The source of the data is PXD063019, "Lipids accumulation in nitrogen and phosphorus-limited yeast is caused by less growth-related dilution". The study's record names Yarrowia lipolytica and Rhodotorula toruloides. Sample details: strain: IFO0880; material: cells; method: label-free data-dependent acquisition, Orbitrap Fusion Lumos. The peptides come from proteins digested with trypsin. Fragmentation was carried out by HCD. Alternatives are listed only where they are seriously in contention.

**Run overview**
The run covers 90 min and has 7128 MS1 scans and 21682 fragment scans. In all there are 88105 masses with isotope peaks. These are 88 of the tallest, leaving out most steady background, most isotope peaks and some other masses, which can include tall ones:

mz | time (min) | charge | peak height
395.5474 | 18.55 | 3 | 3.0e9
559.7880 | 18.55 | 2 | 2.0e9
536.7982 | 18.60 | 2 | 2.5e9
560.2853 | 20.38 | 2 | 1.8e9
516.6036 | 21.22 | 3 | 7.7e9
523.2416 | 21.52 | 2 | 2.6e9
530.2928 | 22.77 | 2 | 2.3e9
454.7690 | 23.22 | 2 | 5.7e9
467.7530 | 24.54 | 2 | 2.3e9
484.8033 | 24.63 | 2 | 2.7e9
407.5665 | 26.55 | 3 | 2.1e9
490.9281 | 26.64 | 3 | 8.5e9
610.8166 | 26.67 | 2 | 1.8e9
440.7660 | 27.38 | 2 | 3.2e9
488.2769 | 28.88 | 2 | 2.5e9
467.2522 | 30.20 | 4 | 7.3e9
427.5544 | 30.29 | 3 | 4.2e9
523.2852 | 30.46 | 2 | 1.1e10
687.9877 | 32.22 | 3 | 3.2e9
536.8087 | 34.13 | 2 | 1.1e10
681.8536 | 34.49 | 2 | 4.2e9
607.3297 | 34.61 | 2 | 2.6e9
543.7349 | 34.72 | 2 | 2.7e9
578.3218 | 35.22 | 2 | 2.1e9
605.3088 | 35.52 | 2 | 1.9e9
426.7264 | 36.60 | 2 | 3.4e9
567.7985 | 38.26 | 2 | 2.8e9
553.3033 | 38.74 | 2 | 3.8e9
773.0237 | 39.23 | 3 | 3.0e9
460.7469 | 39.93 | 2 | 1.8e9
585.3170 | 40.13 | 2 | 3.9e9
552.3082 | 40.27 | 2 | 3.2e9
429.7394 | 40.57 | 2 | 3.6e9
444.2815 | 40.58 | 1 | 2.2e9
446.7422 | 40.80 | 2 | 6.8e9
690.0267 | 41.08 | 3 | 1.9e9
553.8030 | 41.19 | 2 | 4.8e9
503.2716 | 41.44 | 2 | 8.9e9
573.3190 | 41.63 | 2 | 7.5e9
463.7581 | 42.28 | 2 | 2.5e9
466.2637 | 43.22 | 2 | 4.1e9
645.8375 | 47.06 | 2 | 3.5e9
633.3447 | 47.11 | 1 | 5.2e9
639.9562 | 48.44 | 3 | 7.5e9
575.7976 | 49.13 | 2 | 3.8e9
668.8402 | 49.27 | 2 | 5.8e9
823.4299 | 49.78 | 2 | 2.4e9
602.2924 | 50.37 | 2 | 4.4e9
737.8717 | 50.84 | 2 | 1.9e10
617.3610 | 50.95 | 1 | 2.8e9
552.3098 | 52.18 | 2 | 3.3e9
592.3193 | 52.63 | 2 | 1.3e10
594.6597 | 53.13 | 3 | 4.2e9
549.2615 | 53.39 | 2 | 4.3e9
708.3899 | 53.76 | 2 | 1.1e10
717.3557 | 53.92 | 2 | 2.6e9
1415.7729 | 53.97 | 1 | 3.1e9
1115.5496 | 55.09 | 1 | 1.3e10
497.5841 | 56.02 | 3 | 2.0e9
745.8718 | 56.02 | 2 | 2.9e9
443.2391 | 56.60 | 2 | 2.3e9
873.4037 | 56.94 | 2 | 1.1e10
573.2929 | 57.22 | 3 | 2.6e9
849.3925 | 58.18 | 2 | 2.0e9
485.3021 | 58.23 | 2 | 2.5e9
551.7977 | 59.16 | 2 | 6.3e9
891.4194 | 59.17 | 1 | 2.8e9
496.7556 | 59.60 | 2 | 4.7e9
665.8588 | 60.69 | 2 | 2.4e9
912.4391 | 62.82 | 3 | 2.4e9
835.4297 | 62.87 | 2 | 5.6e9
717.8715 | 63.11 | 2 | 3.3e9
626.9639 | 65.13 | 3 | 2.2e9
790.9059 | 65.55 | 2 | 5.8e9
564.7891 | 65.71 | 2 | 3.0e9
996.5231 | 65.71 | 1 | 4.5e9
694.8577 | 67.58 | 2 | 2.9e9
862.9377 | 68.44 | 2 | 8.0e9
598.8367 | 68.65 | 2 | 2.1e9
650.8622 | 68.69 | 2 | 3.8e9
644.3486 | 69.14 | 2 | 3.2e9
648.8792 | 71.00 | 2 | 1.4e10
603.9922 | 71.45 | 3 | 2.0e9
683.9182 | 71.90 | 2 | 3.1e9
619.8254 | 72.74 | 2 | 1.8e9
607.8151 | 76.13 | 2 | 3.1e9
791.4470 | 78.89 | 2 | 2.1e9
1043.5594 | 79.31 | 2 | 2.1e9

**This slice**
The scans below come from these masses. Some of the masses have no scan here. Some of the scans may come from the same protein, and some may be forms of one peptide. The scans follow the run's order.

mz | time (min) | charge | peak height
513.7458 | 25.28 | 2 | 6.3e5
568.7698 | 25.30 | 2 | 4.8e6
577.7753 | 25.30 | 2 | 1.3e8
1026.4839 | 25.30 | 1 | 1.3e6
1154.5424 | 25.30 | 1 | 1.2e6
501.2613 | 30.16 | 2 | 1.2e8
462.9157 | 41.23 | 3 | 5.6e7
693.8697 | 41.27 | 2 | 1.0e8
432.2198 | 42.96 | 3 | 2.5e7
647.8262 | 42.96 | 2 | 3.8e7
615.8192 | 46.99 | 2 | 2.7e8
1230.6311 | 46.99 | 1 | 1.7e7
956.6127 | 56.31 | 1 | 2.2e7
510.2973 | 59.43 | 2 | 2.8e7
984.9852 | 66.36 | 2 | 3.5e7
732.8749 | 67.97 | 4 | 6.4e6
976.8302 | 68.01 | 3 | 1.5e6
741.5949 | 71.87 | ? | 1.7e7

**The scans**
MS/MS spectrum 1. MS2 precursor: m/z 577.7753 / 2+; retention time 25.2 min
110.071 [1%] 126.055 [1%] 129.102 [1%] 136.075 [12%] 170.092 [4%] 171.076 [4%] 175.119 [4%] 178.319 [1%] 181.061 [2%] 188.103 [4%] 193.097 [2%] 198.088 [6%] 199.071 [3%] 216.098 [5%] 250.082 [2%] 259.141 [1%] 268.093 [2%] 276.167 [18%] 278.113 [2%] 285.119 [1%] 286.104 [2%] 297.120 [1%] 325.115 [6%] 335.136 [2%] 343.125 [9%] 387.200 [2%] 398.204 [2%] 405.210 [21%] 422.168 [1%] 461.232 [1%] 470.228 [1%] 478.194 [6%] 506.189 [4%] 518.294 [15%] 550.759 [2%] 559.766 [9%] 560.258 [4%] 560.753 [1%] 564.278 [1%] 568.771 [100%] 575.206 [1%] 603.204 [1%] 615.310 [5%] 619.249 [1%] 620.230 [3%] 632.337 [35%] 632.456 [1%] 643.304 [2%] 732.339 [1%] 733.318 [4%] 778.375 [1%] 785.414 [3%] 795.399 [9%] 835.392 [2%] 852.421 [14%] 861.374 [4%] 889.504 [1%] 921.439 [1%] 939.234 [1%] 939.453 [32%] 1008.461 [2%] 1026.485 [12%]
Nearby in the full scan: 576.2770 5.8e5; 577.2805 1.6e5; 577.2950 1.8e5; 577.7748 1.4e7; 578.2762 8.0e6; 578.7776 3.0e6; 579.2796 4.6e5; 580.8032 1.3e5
Fragment annotation: 136.075 (imm(Y)); 175.119 (y1); 188.103 (a2); 198.088 (b2-H2O); 199.071 (b2-NH3); 216.098 (b2); 259.141 (y2-NH3); 276.167 (y2); 278.113 (internal YN); 285.119 (b3-H2O); 286.104 (b3-NH3); 335.136 (internal GYN); 343.125 (b4-NH3); 387.200 (y3-H2O); 398.204 (y6²⁺); 405.210 (y3); 422.168 (internal SGYN); 470.228 (y8²⁺); 506.189 (b5-NH3); 518.294 (y4); 568.771 (prec-H2O²⁺); 615.310 (y5-NH3); 619.249 (b6-H2O); 620.230 (b6-NH3); 632.337 (y5); 733.318 (b7-NH3); 778.375 (y6-NH3); 795.399 (y6); 835.392 (y7-NH3); 852.421 (y7); 861.374 (b8-H2O); 921.439 (y8-H2O); 939.453 (y8); 1026.485 (y9)
Sequence: QSSGYNIETR (very strong, 99%)

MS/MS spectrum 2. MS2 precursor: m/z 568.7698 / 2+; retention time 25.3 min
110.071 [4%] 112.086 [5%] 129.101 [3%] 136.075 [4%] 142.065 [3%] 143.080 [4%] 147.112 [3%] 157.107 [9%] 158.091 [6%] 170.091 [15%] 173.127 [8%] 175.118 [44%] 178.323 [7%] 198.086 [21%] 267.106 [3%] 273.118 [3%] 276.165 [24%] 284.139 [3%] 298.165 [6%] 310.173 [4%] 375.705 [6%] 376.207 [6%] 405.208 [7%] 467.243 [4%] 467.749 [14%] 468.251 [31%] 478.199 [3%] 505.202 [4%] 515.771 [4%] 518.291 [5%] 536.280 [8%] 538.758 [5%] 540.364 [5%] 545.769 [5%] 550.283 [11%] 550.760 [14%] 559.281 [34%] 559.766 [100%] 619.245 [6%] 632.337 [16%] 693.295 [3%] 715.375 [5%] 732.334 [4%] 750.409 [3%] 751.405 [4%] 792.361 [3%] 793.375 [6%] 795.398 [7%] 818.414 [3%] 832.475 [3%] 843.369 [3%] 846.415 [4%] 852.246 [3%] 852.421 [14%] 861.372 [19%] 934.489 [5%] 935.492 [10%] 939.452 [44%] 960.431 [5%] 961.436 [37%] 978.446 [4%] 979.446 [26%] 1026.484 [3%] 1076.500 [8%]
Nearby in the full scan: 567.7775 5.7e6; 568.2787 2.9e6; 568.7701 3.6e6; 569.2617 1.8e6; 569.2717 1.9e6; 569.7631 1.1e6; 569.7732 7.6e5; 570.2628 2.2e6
Relative to scan 1, this peptide measures about 18.01 Da lighter. Shared peaks include that scan's y1, y2, y3, y4, y5, y6, y7 and y8. Moved by the same mass: scan 1's b2 to 198.086.
Fragment annotation: 112.086 (imm(R-NH3)); 136.075 (imm(Y)); 157.107 (y1-H2O); 158.091 (y1-NH3); 170.091 (a2); 175.118 (y1); 198.086 (b2); 267.106 (b3-H2O); 276.165 (y2); 405.208 (y3); 505.202 (b5); 518.291 (y4); 559.766 (prec-H2O²⁺); 619.245 (b6); 632.337 (y5); 732.334 (b7); 795.398 (y6); 843.369 (b8-H2O); 852.421 (y7); 861.372 (b8); 939.452 (y8)
Sequence: QS[-18.0106]SGYNIETR (moderate, 75%)

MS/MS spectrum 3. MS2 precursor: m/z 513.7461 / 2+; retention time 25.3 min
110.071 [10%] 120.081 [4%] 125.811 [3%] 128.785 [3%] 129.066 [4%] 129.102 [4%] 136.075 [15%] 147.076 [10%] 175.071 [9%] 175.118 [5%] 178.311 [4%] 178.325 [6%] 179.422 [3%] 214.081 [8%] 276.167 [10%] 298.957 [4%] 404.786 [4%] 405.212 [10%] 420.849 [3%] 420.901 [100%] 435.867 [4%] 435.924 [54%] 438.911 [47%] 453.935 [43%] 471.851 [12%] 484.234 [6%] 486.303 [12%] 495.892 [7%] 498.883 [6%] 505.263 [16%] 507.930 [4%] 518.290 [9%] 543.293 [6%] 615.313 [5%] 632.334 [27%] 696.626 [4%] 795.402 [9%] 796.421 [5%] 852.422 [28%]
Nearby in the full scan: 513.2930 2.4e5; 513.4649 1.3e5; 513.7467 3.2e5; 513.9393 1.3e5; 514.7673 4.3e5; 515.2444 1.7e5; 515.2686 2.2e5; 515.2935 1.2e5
Compared with scan 1, the neutral mass is about 128.06 Da lighter. The two peak together, so the shorter may have broken off the longer in the ion source. The peaks in common include scan 1's y1, y2, y3, y4, y5, y6 and y7.
Fragment annotation: 136.075 (imm(Y)); 147.076 (a2); 175.071 (b2); 175.118 (y1); 214.081 (b3-H2O); 276.167 (y2); 405.212 (y3); 518.290 (y4); 615.313 (y5-NH3); 632.334 (y5); 795.402 (y6); 852.422 (y7)
Sequence: SSGYNIETR (very strong, 99%)

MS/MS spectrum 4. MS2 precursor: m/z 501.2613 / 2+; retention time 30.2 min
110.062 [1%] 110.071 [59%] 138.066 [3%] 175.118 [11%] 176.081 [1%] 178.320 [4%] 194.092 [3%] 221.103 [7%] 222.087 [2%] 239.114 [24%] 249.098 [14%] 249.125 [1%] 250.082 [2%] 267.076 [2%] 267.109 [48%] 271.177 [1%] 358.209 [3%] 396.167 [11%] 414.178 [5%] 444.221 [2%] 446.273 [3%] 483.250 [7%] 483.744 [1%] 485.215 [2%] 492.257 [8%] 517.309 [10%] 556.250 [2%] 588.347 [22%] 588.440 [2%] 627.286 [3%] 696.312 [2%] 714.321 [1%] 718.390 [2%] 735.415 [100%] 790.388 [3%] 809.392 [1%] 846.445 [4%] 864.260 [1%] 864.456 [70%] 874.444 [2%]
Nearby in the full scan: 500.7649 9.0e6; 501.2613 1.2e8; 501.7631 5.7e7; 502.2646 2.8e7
Fragment annotation: 110.071 (imm(H)); 175.118 (y1); 239.114 (a2); 249.098 (b2-H2O); 267.109 (b2); 271.177 (y2-NH3); 358.209 (y3-NH3); 396.167 (b3-H2O); 414.178 (b3); 446.273 (y4); 485.215 (b4); 492.257 (prec-H2O²⁺); 517.309 (y5); 556.250 (b5); 588.347 (y6); 627.286 (b6); 696.312 (b7-H2O); 714.321 (b7); 718.390 (y7-NH3); 735.415 (y7); 809.392 (b8-H2O); 846.445 (y8-H2O); 864.456 (y8)
Sequence: HEFAAASLR (very strong, 99%)

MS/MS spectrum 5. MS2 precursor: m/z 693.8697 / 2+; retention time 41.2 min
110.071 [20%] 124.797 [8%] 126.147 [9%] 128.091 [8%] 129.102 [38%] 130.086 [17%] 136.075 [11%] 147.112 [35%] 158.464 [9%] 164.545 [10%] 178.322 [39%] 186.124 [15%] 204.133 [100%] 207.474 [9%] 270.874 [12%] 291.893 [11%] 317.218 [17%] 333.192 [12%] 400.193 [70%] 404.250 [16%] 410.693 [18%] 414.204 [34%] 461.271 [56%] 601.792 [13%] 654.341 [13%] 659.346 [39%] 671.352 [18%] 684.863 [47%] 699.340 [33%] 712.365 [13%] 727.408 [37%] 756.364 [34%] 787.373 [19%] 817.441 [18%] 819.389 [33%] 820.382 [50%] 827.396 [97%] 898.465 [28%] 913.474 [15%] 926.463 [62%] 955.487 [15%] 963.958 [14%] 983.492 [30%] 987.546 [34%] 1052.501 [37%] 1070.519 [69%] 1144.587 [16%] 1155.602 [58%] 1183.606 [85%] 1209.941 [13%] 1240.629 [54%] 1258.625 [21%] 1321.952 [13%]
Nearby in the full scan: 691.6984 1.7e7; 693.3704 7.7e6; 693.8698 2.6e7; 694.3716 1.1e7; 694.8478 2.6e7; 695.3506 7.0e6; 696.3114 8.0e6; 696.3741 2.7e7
Fragment annotation: 129.102 (y1-H2O); 130.086 (y1-NH3); 147.112 (y1); 186.124 (y2-H2O); 204.133 (y2); 317.218 (y3); 400.193 (b4); 404.250 (y4); 414.204 (b9²⁺); 461.271 (y5); 684.863 (prec-H2O²⁺); 699.340 (b7); 756.364 (b8); 817.441 (y9); 827.396 (b9); 926.463 (b10); 983.492 (b11); 987.546 (y11); 1052.501 (b12-H2O); 1070.519 (b12); 1155.602 (y13-H2O); 1183.606 (b13); 1240.629 (b14)
Sequence: RGADAVEGAVGSLGK (very strong, 99%)

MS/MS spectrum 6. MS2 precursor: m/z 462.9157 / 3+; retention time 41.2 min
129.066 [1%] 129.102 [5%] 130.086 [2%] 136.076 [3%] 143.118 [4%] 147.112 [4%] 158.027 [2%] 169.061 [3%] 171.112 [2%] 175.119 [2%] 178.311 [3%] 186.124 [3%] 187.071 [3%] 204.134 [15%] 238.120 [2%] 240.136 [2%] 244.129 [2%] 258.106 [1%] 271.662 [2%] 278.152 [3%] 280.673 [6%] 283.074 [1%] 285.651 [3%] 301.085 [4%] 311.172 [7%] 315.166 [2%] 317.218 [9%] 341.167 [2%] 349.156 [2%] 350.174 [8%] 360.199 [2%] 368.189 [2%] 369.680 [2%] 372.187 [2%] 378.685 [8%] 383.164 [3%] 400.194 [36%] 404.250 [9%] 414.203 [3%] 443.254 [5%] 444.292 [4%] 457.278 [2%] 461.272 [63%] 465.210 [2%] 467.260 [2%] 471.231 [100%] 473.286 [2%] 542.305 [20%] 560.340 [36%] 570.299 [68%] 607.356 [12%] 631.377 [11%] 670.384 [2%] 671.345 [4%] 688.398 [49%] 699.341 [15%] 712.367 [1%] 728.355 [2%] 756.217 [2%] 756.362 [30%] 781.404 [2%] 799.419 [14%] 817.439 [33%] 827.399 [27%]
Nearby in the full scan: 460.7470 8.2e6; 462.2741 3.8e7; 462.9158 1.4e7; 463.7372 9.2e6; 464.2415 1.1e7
Same neutral mass as scan 5, at another charge and at about the same time. The peaks in common include scan 5's b9, b9²⁺, y1, y2, y3, y4, y5 and y9.
Fragment annotation: 129.066 (internal GA); 129.102 (y1-H2O); 130.086 (y1-NH3); 143.118 (internal AV-CO); 147.112 (y1); 171.112 (internal AV); 186.124 (y2-H2O); 187.071 (internal AD); 204.134 (y2); 244.129 (internal VGS); 280.673 (y6²⁺); 285.651 (b6²⁺); 315.166 (internal AVGS); 317.218 (y3); 341.167 (b7-H2O²⁺); 350.174 (b7²⁺); 369.680 (b8-H2O²⁺); 378.685 (b8²⁺); 383.164 (b4-NH3); 400.194 (b4); 404.250 (y4); 414.203 (b9²⁺); 461.272 (y5); 471.231 (b5); 542.305 (a6); 560.340 (y6); 570.299 (b6); 631.377 (y7); 670.384 (y8-H2O); 671.345 (a7); 688.398 (y8); 699.341 (b7); 756.362 (b8); 817.439 (y9); 827.399 (b9)
Sequence: RGADAVEGAVGSLGK (very strong, 99%)

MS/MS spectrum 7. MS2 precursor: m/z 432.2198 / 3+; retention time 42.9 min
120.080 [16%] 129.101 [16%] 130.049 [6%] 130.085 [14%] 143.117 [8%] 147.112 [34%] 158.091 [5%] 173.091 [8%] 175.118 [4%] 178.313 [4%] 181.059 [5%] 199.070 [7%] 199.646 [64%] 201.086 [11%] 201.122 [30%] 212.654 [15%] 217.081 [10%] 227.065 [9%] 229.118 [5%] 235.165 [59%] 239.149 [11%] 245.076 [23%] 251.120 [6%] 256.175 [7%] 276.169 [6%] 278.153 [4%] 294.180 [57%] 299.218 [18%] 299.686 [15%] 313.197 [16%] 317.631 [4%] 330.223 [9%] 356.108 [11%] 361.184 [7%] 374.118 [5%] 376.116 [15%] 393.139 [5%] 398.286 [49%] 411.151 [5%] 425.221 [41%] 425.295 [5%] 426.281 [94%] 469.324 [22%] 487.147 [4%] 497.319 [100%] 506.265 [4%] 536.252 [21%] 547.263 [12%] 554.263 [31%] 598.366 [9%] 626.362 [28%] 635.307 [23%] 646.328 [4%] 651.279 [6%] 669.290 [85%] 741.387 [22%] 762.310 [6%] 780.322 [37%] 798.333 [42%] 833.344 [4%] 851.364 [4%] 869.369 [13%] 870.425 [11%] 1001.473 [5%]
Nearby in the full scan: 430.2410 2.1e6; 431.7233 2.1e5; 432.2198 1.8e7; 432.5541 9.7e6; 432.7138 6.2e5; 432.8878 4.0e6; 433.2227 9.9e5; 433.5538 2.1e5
Fragment annotation: 120.080 (b2-NH3²⁺); 129.101 (y1-H2O); 130.085 (y1-NH3); 147.112 (y1); 173.091 (internal AE-CO); 201.086 (internal AE); 217.081 (internal ED-CO); 227.065 (internal ED-H2O); 239.149 (b2-NH3); 245.076 (internal ED); 256.175 (b2); 276.169 (y2-H2O); 294.180 (y2); 313.197 (b3); 356.108 (internal EDE-H2O); 374.118 (internal EDE); 376.116 (internal DEM); 398.286 (a4); 425.221 (y3); 426.281 (b4); 469.324 (a5); 497.319 (b5); 536.252 (y4-H2O); 554.263 (y4); 598.366 (a6); 626.362 (b6); 651.279 (y5-H2O); 669.290 (y5); 741.387 (b7); 780.322 (y6-H2O); 798.333 (y6); 851.364 (y7-H2O); 869.369 (y7); 870.425 (b8); 1001.473 (b9)
Sequence: VRGIAEDEMFK (very strong, 99%)

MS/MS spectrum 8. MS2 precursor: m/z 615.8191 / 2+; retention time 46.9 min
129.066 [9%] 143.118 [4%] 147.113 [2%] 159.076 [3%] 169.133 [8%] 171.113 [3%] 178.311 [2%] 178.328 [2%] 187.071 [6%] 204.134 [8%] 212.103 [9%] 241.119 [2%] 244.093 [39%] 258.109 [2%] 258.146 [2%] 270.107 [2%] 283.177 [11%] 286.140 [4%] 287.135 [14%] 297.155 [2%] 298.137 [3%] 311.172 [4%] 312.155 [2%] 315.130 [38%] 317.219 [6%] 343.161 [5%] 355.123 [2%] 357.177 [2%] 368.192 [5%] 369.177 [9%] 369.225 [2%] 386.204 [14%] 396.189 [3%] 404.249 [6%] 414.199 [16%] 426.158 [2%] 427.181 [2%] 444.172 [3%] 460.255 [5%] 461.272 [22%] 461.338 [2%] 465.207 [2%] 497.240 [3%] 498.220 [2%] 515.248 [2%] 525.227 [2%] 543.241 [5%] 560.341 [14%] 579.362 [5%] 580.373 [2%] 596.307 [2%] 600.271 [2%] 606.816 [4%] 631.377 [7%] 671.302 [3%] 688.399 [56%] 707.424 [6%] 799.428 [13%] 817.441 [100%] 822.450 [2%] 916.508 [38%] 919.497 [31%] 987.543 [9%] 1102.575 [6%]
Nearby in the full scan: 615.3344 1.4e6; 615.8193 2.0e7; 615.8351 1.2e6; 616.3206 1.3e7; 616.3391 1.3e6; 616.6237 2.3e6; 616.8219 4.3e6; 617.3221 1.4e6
Relative to scan 5, this peptide measures about 156.10 Da lighter. Recurring here: scan 5's y1, y2, y3, y4, y5, y9 and y11. Shifted by that mass: scan 5's b4 to 244.093 (b3 here), b7 to 543.241 (b6 here), b9 to 671.302 (b8 here).
Fragment annotation: 129.066 (b2); 143.118 (internal AV-CO); 147.113 (y1); 159.076 (internal AD-CO); 171.113 (internal AV); 187.071 (internal AD); 204.134 (y2); 244.093 (b3); 258.109 (internal ADA); 258.146 (internal GSL); 286.140 (internal DAV); 287.135 (a4); 315.130 (b4); 317.219 (y3); 357.177 (internal ADAV); 386.204 (a5); 396.189 (b5-H2O); 404.249 (y4); 414.199 (b5); 461.272 (y5); 515.248 (a6); 525.227 (b6-H2O); 543.241 (b6); 560.341 (y6); 606.816 (prec-H2O²⁺); 631.377 (y7); 671.302 (b8); 688.399 (y8); 799.428 (y9-H2O); 817.441 (y9); 916.508 (y10); 987.543 (y11); 1102.575 (y12)
Sequence: GADAVEGAVGSLGK (very strong, 99%)

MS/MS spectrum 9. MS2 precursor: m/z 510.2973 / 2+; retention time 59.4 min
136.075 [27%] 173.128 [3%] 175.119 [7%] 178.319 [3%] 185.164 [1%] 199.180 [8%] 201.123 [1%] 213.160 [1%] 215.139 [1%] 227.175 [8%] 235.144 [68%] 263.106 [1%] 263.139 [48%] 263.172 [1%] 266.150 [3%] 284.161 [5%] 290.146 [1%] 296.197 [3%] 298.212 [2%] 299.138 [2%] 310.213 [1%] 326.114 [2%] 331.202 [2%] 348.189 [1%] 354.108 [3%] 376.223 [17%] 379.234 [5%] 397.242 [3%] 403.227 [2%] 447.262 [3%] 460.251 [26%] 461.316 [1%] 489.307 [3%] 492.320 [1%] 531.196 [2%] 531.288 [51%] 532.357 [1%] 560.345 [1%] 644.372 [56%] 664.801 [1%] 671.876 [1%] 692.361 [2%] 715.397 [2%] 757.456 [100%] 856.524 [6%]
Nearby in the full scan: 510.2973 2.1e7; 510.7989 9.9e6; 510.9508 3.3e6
Fragment annotation: 136.075 (imm(Y)); 175.119 (y1); 185.164 (internal VI-CO); 199.180 (internal IL-CO); 213.160 (internal VI); 227.175 (internal IL); 235.144 (a2); 263.139 (b2); 266.150 (y5²⁺); 290.146 (y2); 298.212 (internal ILA); 376.223 (b3); 379.234 (y7²⁺); 403.227 (y3); 460.251 (y4); 461.316 (a4); 489.307 (b4); 531.288 (y5); 560.345 (b5); 644.372 (y6); 757.456 (y7); 856.524 (y8)
Sequence: YVILAGIDR (very strong, 99%)

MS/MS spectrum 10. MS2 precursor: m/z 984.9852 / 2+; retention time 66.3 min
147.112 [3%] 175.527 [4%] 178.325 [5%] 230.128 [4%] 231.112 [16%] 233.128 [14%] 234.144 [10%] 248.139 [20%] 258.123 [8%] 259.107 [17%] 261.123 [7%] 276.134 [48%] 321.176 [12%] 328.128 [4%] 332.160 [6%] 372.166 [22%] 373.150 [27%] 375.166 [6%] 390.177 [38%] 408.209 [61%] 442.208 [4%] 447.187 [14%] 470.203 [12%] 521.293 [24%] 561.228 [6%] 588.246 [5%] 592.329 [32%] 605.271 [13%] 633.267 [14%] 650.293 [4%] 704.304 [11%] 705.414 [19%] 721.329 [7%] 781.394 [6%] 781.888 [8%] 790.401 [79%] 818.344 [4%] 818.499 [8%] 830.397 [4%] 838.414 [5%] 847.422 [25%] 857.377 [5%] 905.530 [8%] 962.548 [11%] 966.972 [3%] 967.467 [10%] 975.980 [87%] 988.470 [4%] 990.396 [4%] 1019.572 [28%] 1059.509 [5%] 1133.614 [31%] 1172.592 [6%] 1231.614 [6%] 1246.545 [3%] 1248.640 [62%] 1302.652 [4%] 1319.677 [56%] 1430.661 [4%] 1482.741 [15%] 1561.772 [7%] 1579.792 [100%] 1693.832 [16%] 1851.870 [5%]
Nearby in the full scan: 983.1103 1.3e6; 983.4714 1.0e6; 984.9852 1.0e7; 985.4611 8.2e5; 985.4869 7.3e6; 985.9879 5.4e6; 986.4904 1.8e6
Fragment annotation: 147.112 (y1); 233.128 (internal PY-CO); 234.144 (y2); 248.139 (a2); 258.123 (b2-H2O); 259.107 (b2-NH3); 261.123 (internal PY); 276.134 (b2); 321.176 (y3); 332.160 (internal PYA); 372.166 (b3-H2O); 373.150 (b3-NH3); 375.166 (internal NPY); 390.177 (b3); 408.209 (y4); 447.187 (internal PYAD); 470.203 (b4-NH3); 521.293 (y5); 561.228 (internal PYADN); 592.329 (y6); 633.267 (b5-NH3); 650.293 (b5); 704.304 (b6-NH3); 705.414 (y7); 721.329 (b6); 781.394 (y16-H2O²⁺); 781.888 (y16-NH3²⁺); 790.401 (y16²⁺); 818.344 (b7-H2O); 818.499 (y8); 838.414 (y17-H2O²⁺); 847.422 (y17²⁺); 905.530 (y9); 962.548 (y10); 975.980 (prec-H2O²⁺); 990.396 (b9-NH3); 1019.572 (y11); 1133.614 (y12); 1231.614 (y13-NH3); 1246.545 (b12-H2O); 1248.640 (y13); 1302.652 (y14-NH3); 1319.677 (y14); 1430.661 (b14-H2O); 1482.741 (y15); 1561.772 (b15); 1579.792 (y16); 1693.832 (y17)
Sequence: QFNPYADNGGSILAISSSK (very strong, 99%)

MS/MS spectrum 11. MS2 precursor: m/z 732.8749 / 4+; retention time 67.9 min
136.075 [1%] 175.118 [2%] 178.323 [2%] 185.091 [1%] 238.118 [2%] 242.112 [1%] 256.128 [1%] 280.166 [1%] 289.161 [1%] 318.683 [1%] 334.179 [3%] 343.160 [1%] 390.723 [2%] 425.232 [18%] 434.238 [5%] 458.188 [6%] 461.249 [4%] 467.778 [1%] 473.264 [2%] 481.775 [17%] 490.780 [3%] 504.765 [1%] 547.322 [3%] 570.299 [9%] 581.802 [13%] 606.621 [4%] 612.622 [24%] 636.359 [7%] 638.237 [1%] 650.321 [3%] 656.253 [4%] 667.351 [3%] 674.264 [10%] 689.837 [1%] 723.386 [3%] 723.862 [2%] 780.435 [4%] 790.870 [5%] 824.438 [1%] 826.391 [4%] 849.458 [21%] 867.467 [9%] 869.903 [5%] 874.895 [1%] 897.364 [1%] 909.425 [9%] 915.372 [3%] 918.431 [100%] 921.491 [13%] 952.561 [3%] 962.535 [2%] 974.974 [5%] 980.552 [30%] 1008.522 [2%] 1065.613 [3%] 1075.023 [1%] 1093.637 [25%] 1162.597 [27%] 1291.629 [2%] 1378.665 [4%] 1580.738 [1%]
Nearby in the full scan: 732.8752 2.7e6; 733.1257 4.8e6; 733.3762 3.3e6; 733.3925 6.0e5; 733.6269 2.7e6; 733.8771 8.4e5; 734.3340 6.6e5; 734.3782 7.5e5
Fragment annotation: 175.118 (y1); 185.091 (internal PS); 238.118 (internal PSA-H2O); 242.112 (internal PGS); 256.128 (internal PSA); 289.161 (y2); 318.683 (y5²⁺); 334.179 (b6²⁺); 343.160 (internal LND); 390.723 (b7²⁺); 425.232 (b8-H2O²⁺); 434.238 (b8²⁺); 458.188 (internal PSASD); 461.249 (y8²⁺); 481.775 (b9-H2O²⁺); 490.780 (b9²⁺); 504.765 (y9²⁺); 547.322 (b10²⁺); 570.299 (b5); 581.802 (y11²⁺); 612.622 (y18³⁺); 636.359 (y5); 650.321 (y19³⁺); 667.351 (b6); 689.837 (y13²⁺); 723.386 (y6); 780.435 (b7); 790.870 (y15²⁺); 824.438 (y7); 826.391 (y16²⁺); 849.458 (b8-H2O); 867.467 (b8); 869.903 (y17²⁺); 909.425 (y18-H2O²⁺); 918.431 (y18²⁺); 921.491 (y8); 952.561 (a9); 962.535 (b9-H2O); 974.974 (y19²⁺); 980.552 (b9); 1008.522 (y9); 1075.023 (y21²⁺); 1093.637 (b10); 1162.597 (y11); 1291.629 (y12); 1378.665 (y13); 1580.738 (y15)
Sequence: RALNDPLSLLPSASDSEPGSPTSPHLNR (very strong, 99%)

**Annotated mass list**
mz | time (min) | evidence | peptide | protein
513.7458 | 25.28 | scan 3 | SSGYNIETR | 20S proteasome subunit beta 6 (A0A2S9ZXZ9)
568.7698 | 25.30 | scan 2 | QS[-18.0106]SGYNIETR (uncertain) | 20S proteasome subunit beta 6 (A0A2S9ZXZ9), if the peptide is right
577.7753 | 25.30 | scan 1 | QSSGYNIETR | 20S proteasome subunit beta 6 (A0A2S9ZXZ9)
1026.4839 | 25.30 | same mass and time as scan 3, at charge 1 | SSGYNIETR | 20S proteasome subunit beta 6 (A0A2S9ZXZ9)
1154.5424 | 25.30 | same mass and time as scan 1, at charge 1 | QSSGYNIETR | 20S proteasome subunit beta 6 (A0A2S9ZXZ9)
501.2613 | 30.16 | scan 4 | HEFAAASLR | BY PROTMAP: gi|472588666|gb|EMS26138.1| alkaline phosphatase D [Rhodosporidium toruloides NP11] gi|647396455|emb|CDR38676.1| RHTO0S03e12024g1_1 [Rhodosporidium toruloides] (A0A0K3CNZ7)
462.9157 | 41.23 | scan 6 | RGADAVEGAVGSLGK | BY PROTMAP: gi|472588666|gb|EMS26138.1| alkaline phosphatase D [Rhodosporidium toruloides NP11] gi|647396455|emb|CDR38676.1| RHTO0S03e12024g1_1 [Rhodosporidium toruloides] (A0A0K3CNZ7)
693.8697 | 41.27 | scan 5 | RGADAVEGAVGSLGK | BY PROTMAP: gi|472588666|gb|EMS26138.1| alkaline phosphatase D [Rhodosporidium toruloides NP11] gi|647396455|emb|CDR38676.1| RHTO0S03e12024g1_1 [Rhodosporidium toruloides] (A0A0K3CNZ7)
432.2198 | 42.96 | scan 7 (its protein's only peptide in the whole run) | VRGIAEDEMFK | Ribosome biogenesis protein NSA2 homolog (A0A511KC60) (rests on one peptide)
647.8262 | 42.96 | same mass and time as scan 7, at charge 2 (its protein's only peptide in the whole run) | VRGIAEDEMFK | Ribosome biogenesis protein NSA2 homolog (A0A511KC60) (rests on one peptide)
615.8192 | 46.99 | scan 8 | GADAVEGAVGSLGK | BY PROTMAP: gi|472588666|gb|EMS26138.1| alkaline phosphatase D [Rhodosporidium toruloides NP11] gi|647396455|emb|CDR38676.1| RHTO0S03e12024g1_1 [Rhodosporidium toruloides] (A0A0K3CNZ7)
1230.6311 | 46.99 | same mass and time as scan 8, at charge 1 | GADAVEGAVGSLGK | BY PROTMAP: gi|472588666|gb|EMS26138.1| alkaline phosphatase D [Rhodosporidium toruloides NP11] gi|647396455|emb|CDR38676.1| RHTO0S03e12024g1_1 [Rhodosporidium toruloides] (A0A0K3CNZ7)
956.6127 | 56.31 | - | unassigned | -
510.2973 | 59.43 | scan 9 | YVILAGIDR | 20S proteasome subunit beta 6 (A0A2S9ZXZ9)
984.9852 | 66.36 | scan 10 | QFNPYADNGGSILAISSSK | 20S proteasome subunit beta 6 (A0A2S9ZXZ9)
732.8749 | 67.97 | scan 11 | RALNDPLSLLPSASDSEPGSPTSPHLNR | BY PROTMAP: gi|472588666|gb|EMS26138.1| alkaline phosphatase D [Rhodosporidium toruloides NP11] gi|647396455|emb|CDR38676.1| RHTO0S03e12024g1_1 [Rhodosporidium toruloides] (A0A0K3CNZ7)
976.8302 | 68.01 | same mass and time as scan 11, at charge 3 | RALNDPLSLLPSASDSEPGSPTSPHLNR | BY PROTMAP: gi|472588666|gb|EMS26138.1| alkaline phosphatase D [Rhodosporidium toruloides NP11] gi|647396455|emb|CDR38676.1| RHTO0S03e12024g1_1 [Rhodosporidium toruloides] (A0A0K3CNZ7)
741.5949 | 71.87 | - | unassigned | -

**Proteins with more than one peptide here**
- Scans 1, 3, 9 and 10: 4 peptides of 20S proteasome subunit beta 6 (AAT19DRAFT_10793, A0A2S9ZXZ9). These scans cover residues 7-25, 35-44 and 113-121 of its 229 residues. Scan 2 may belong here too.
- Scans 4, 5, 6, 8 and 11: 4 peptides of BY PROTMAP: gi|472588666|gb|EMS26138.1| alkaline phosphatase D [Rhodosporidium toruloides NP11] gi|647396455|emb|CDR38676.1| RHTO0S03e12024g1_1 [Rhodosporidium toruloides] (FGENESH: predicted gene_17.48, A0A0K3CNZ7). These scans cover residues 128-155, 596-604 and 693-707 of its 726 residues.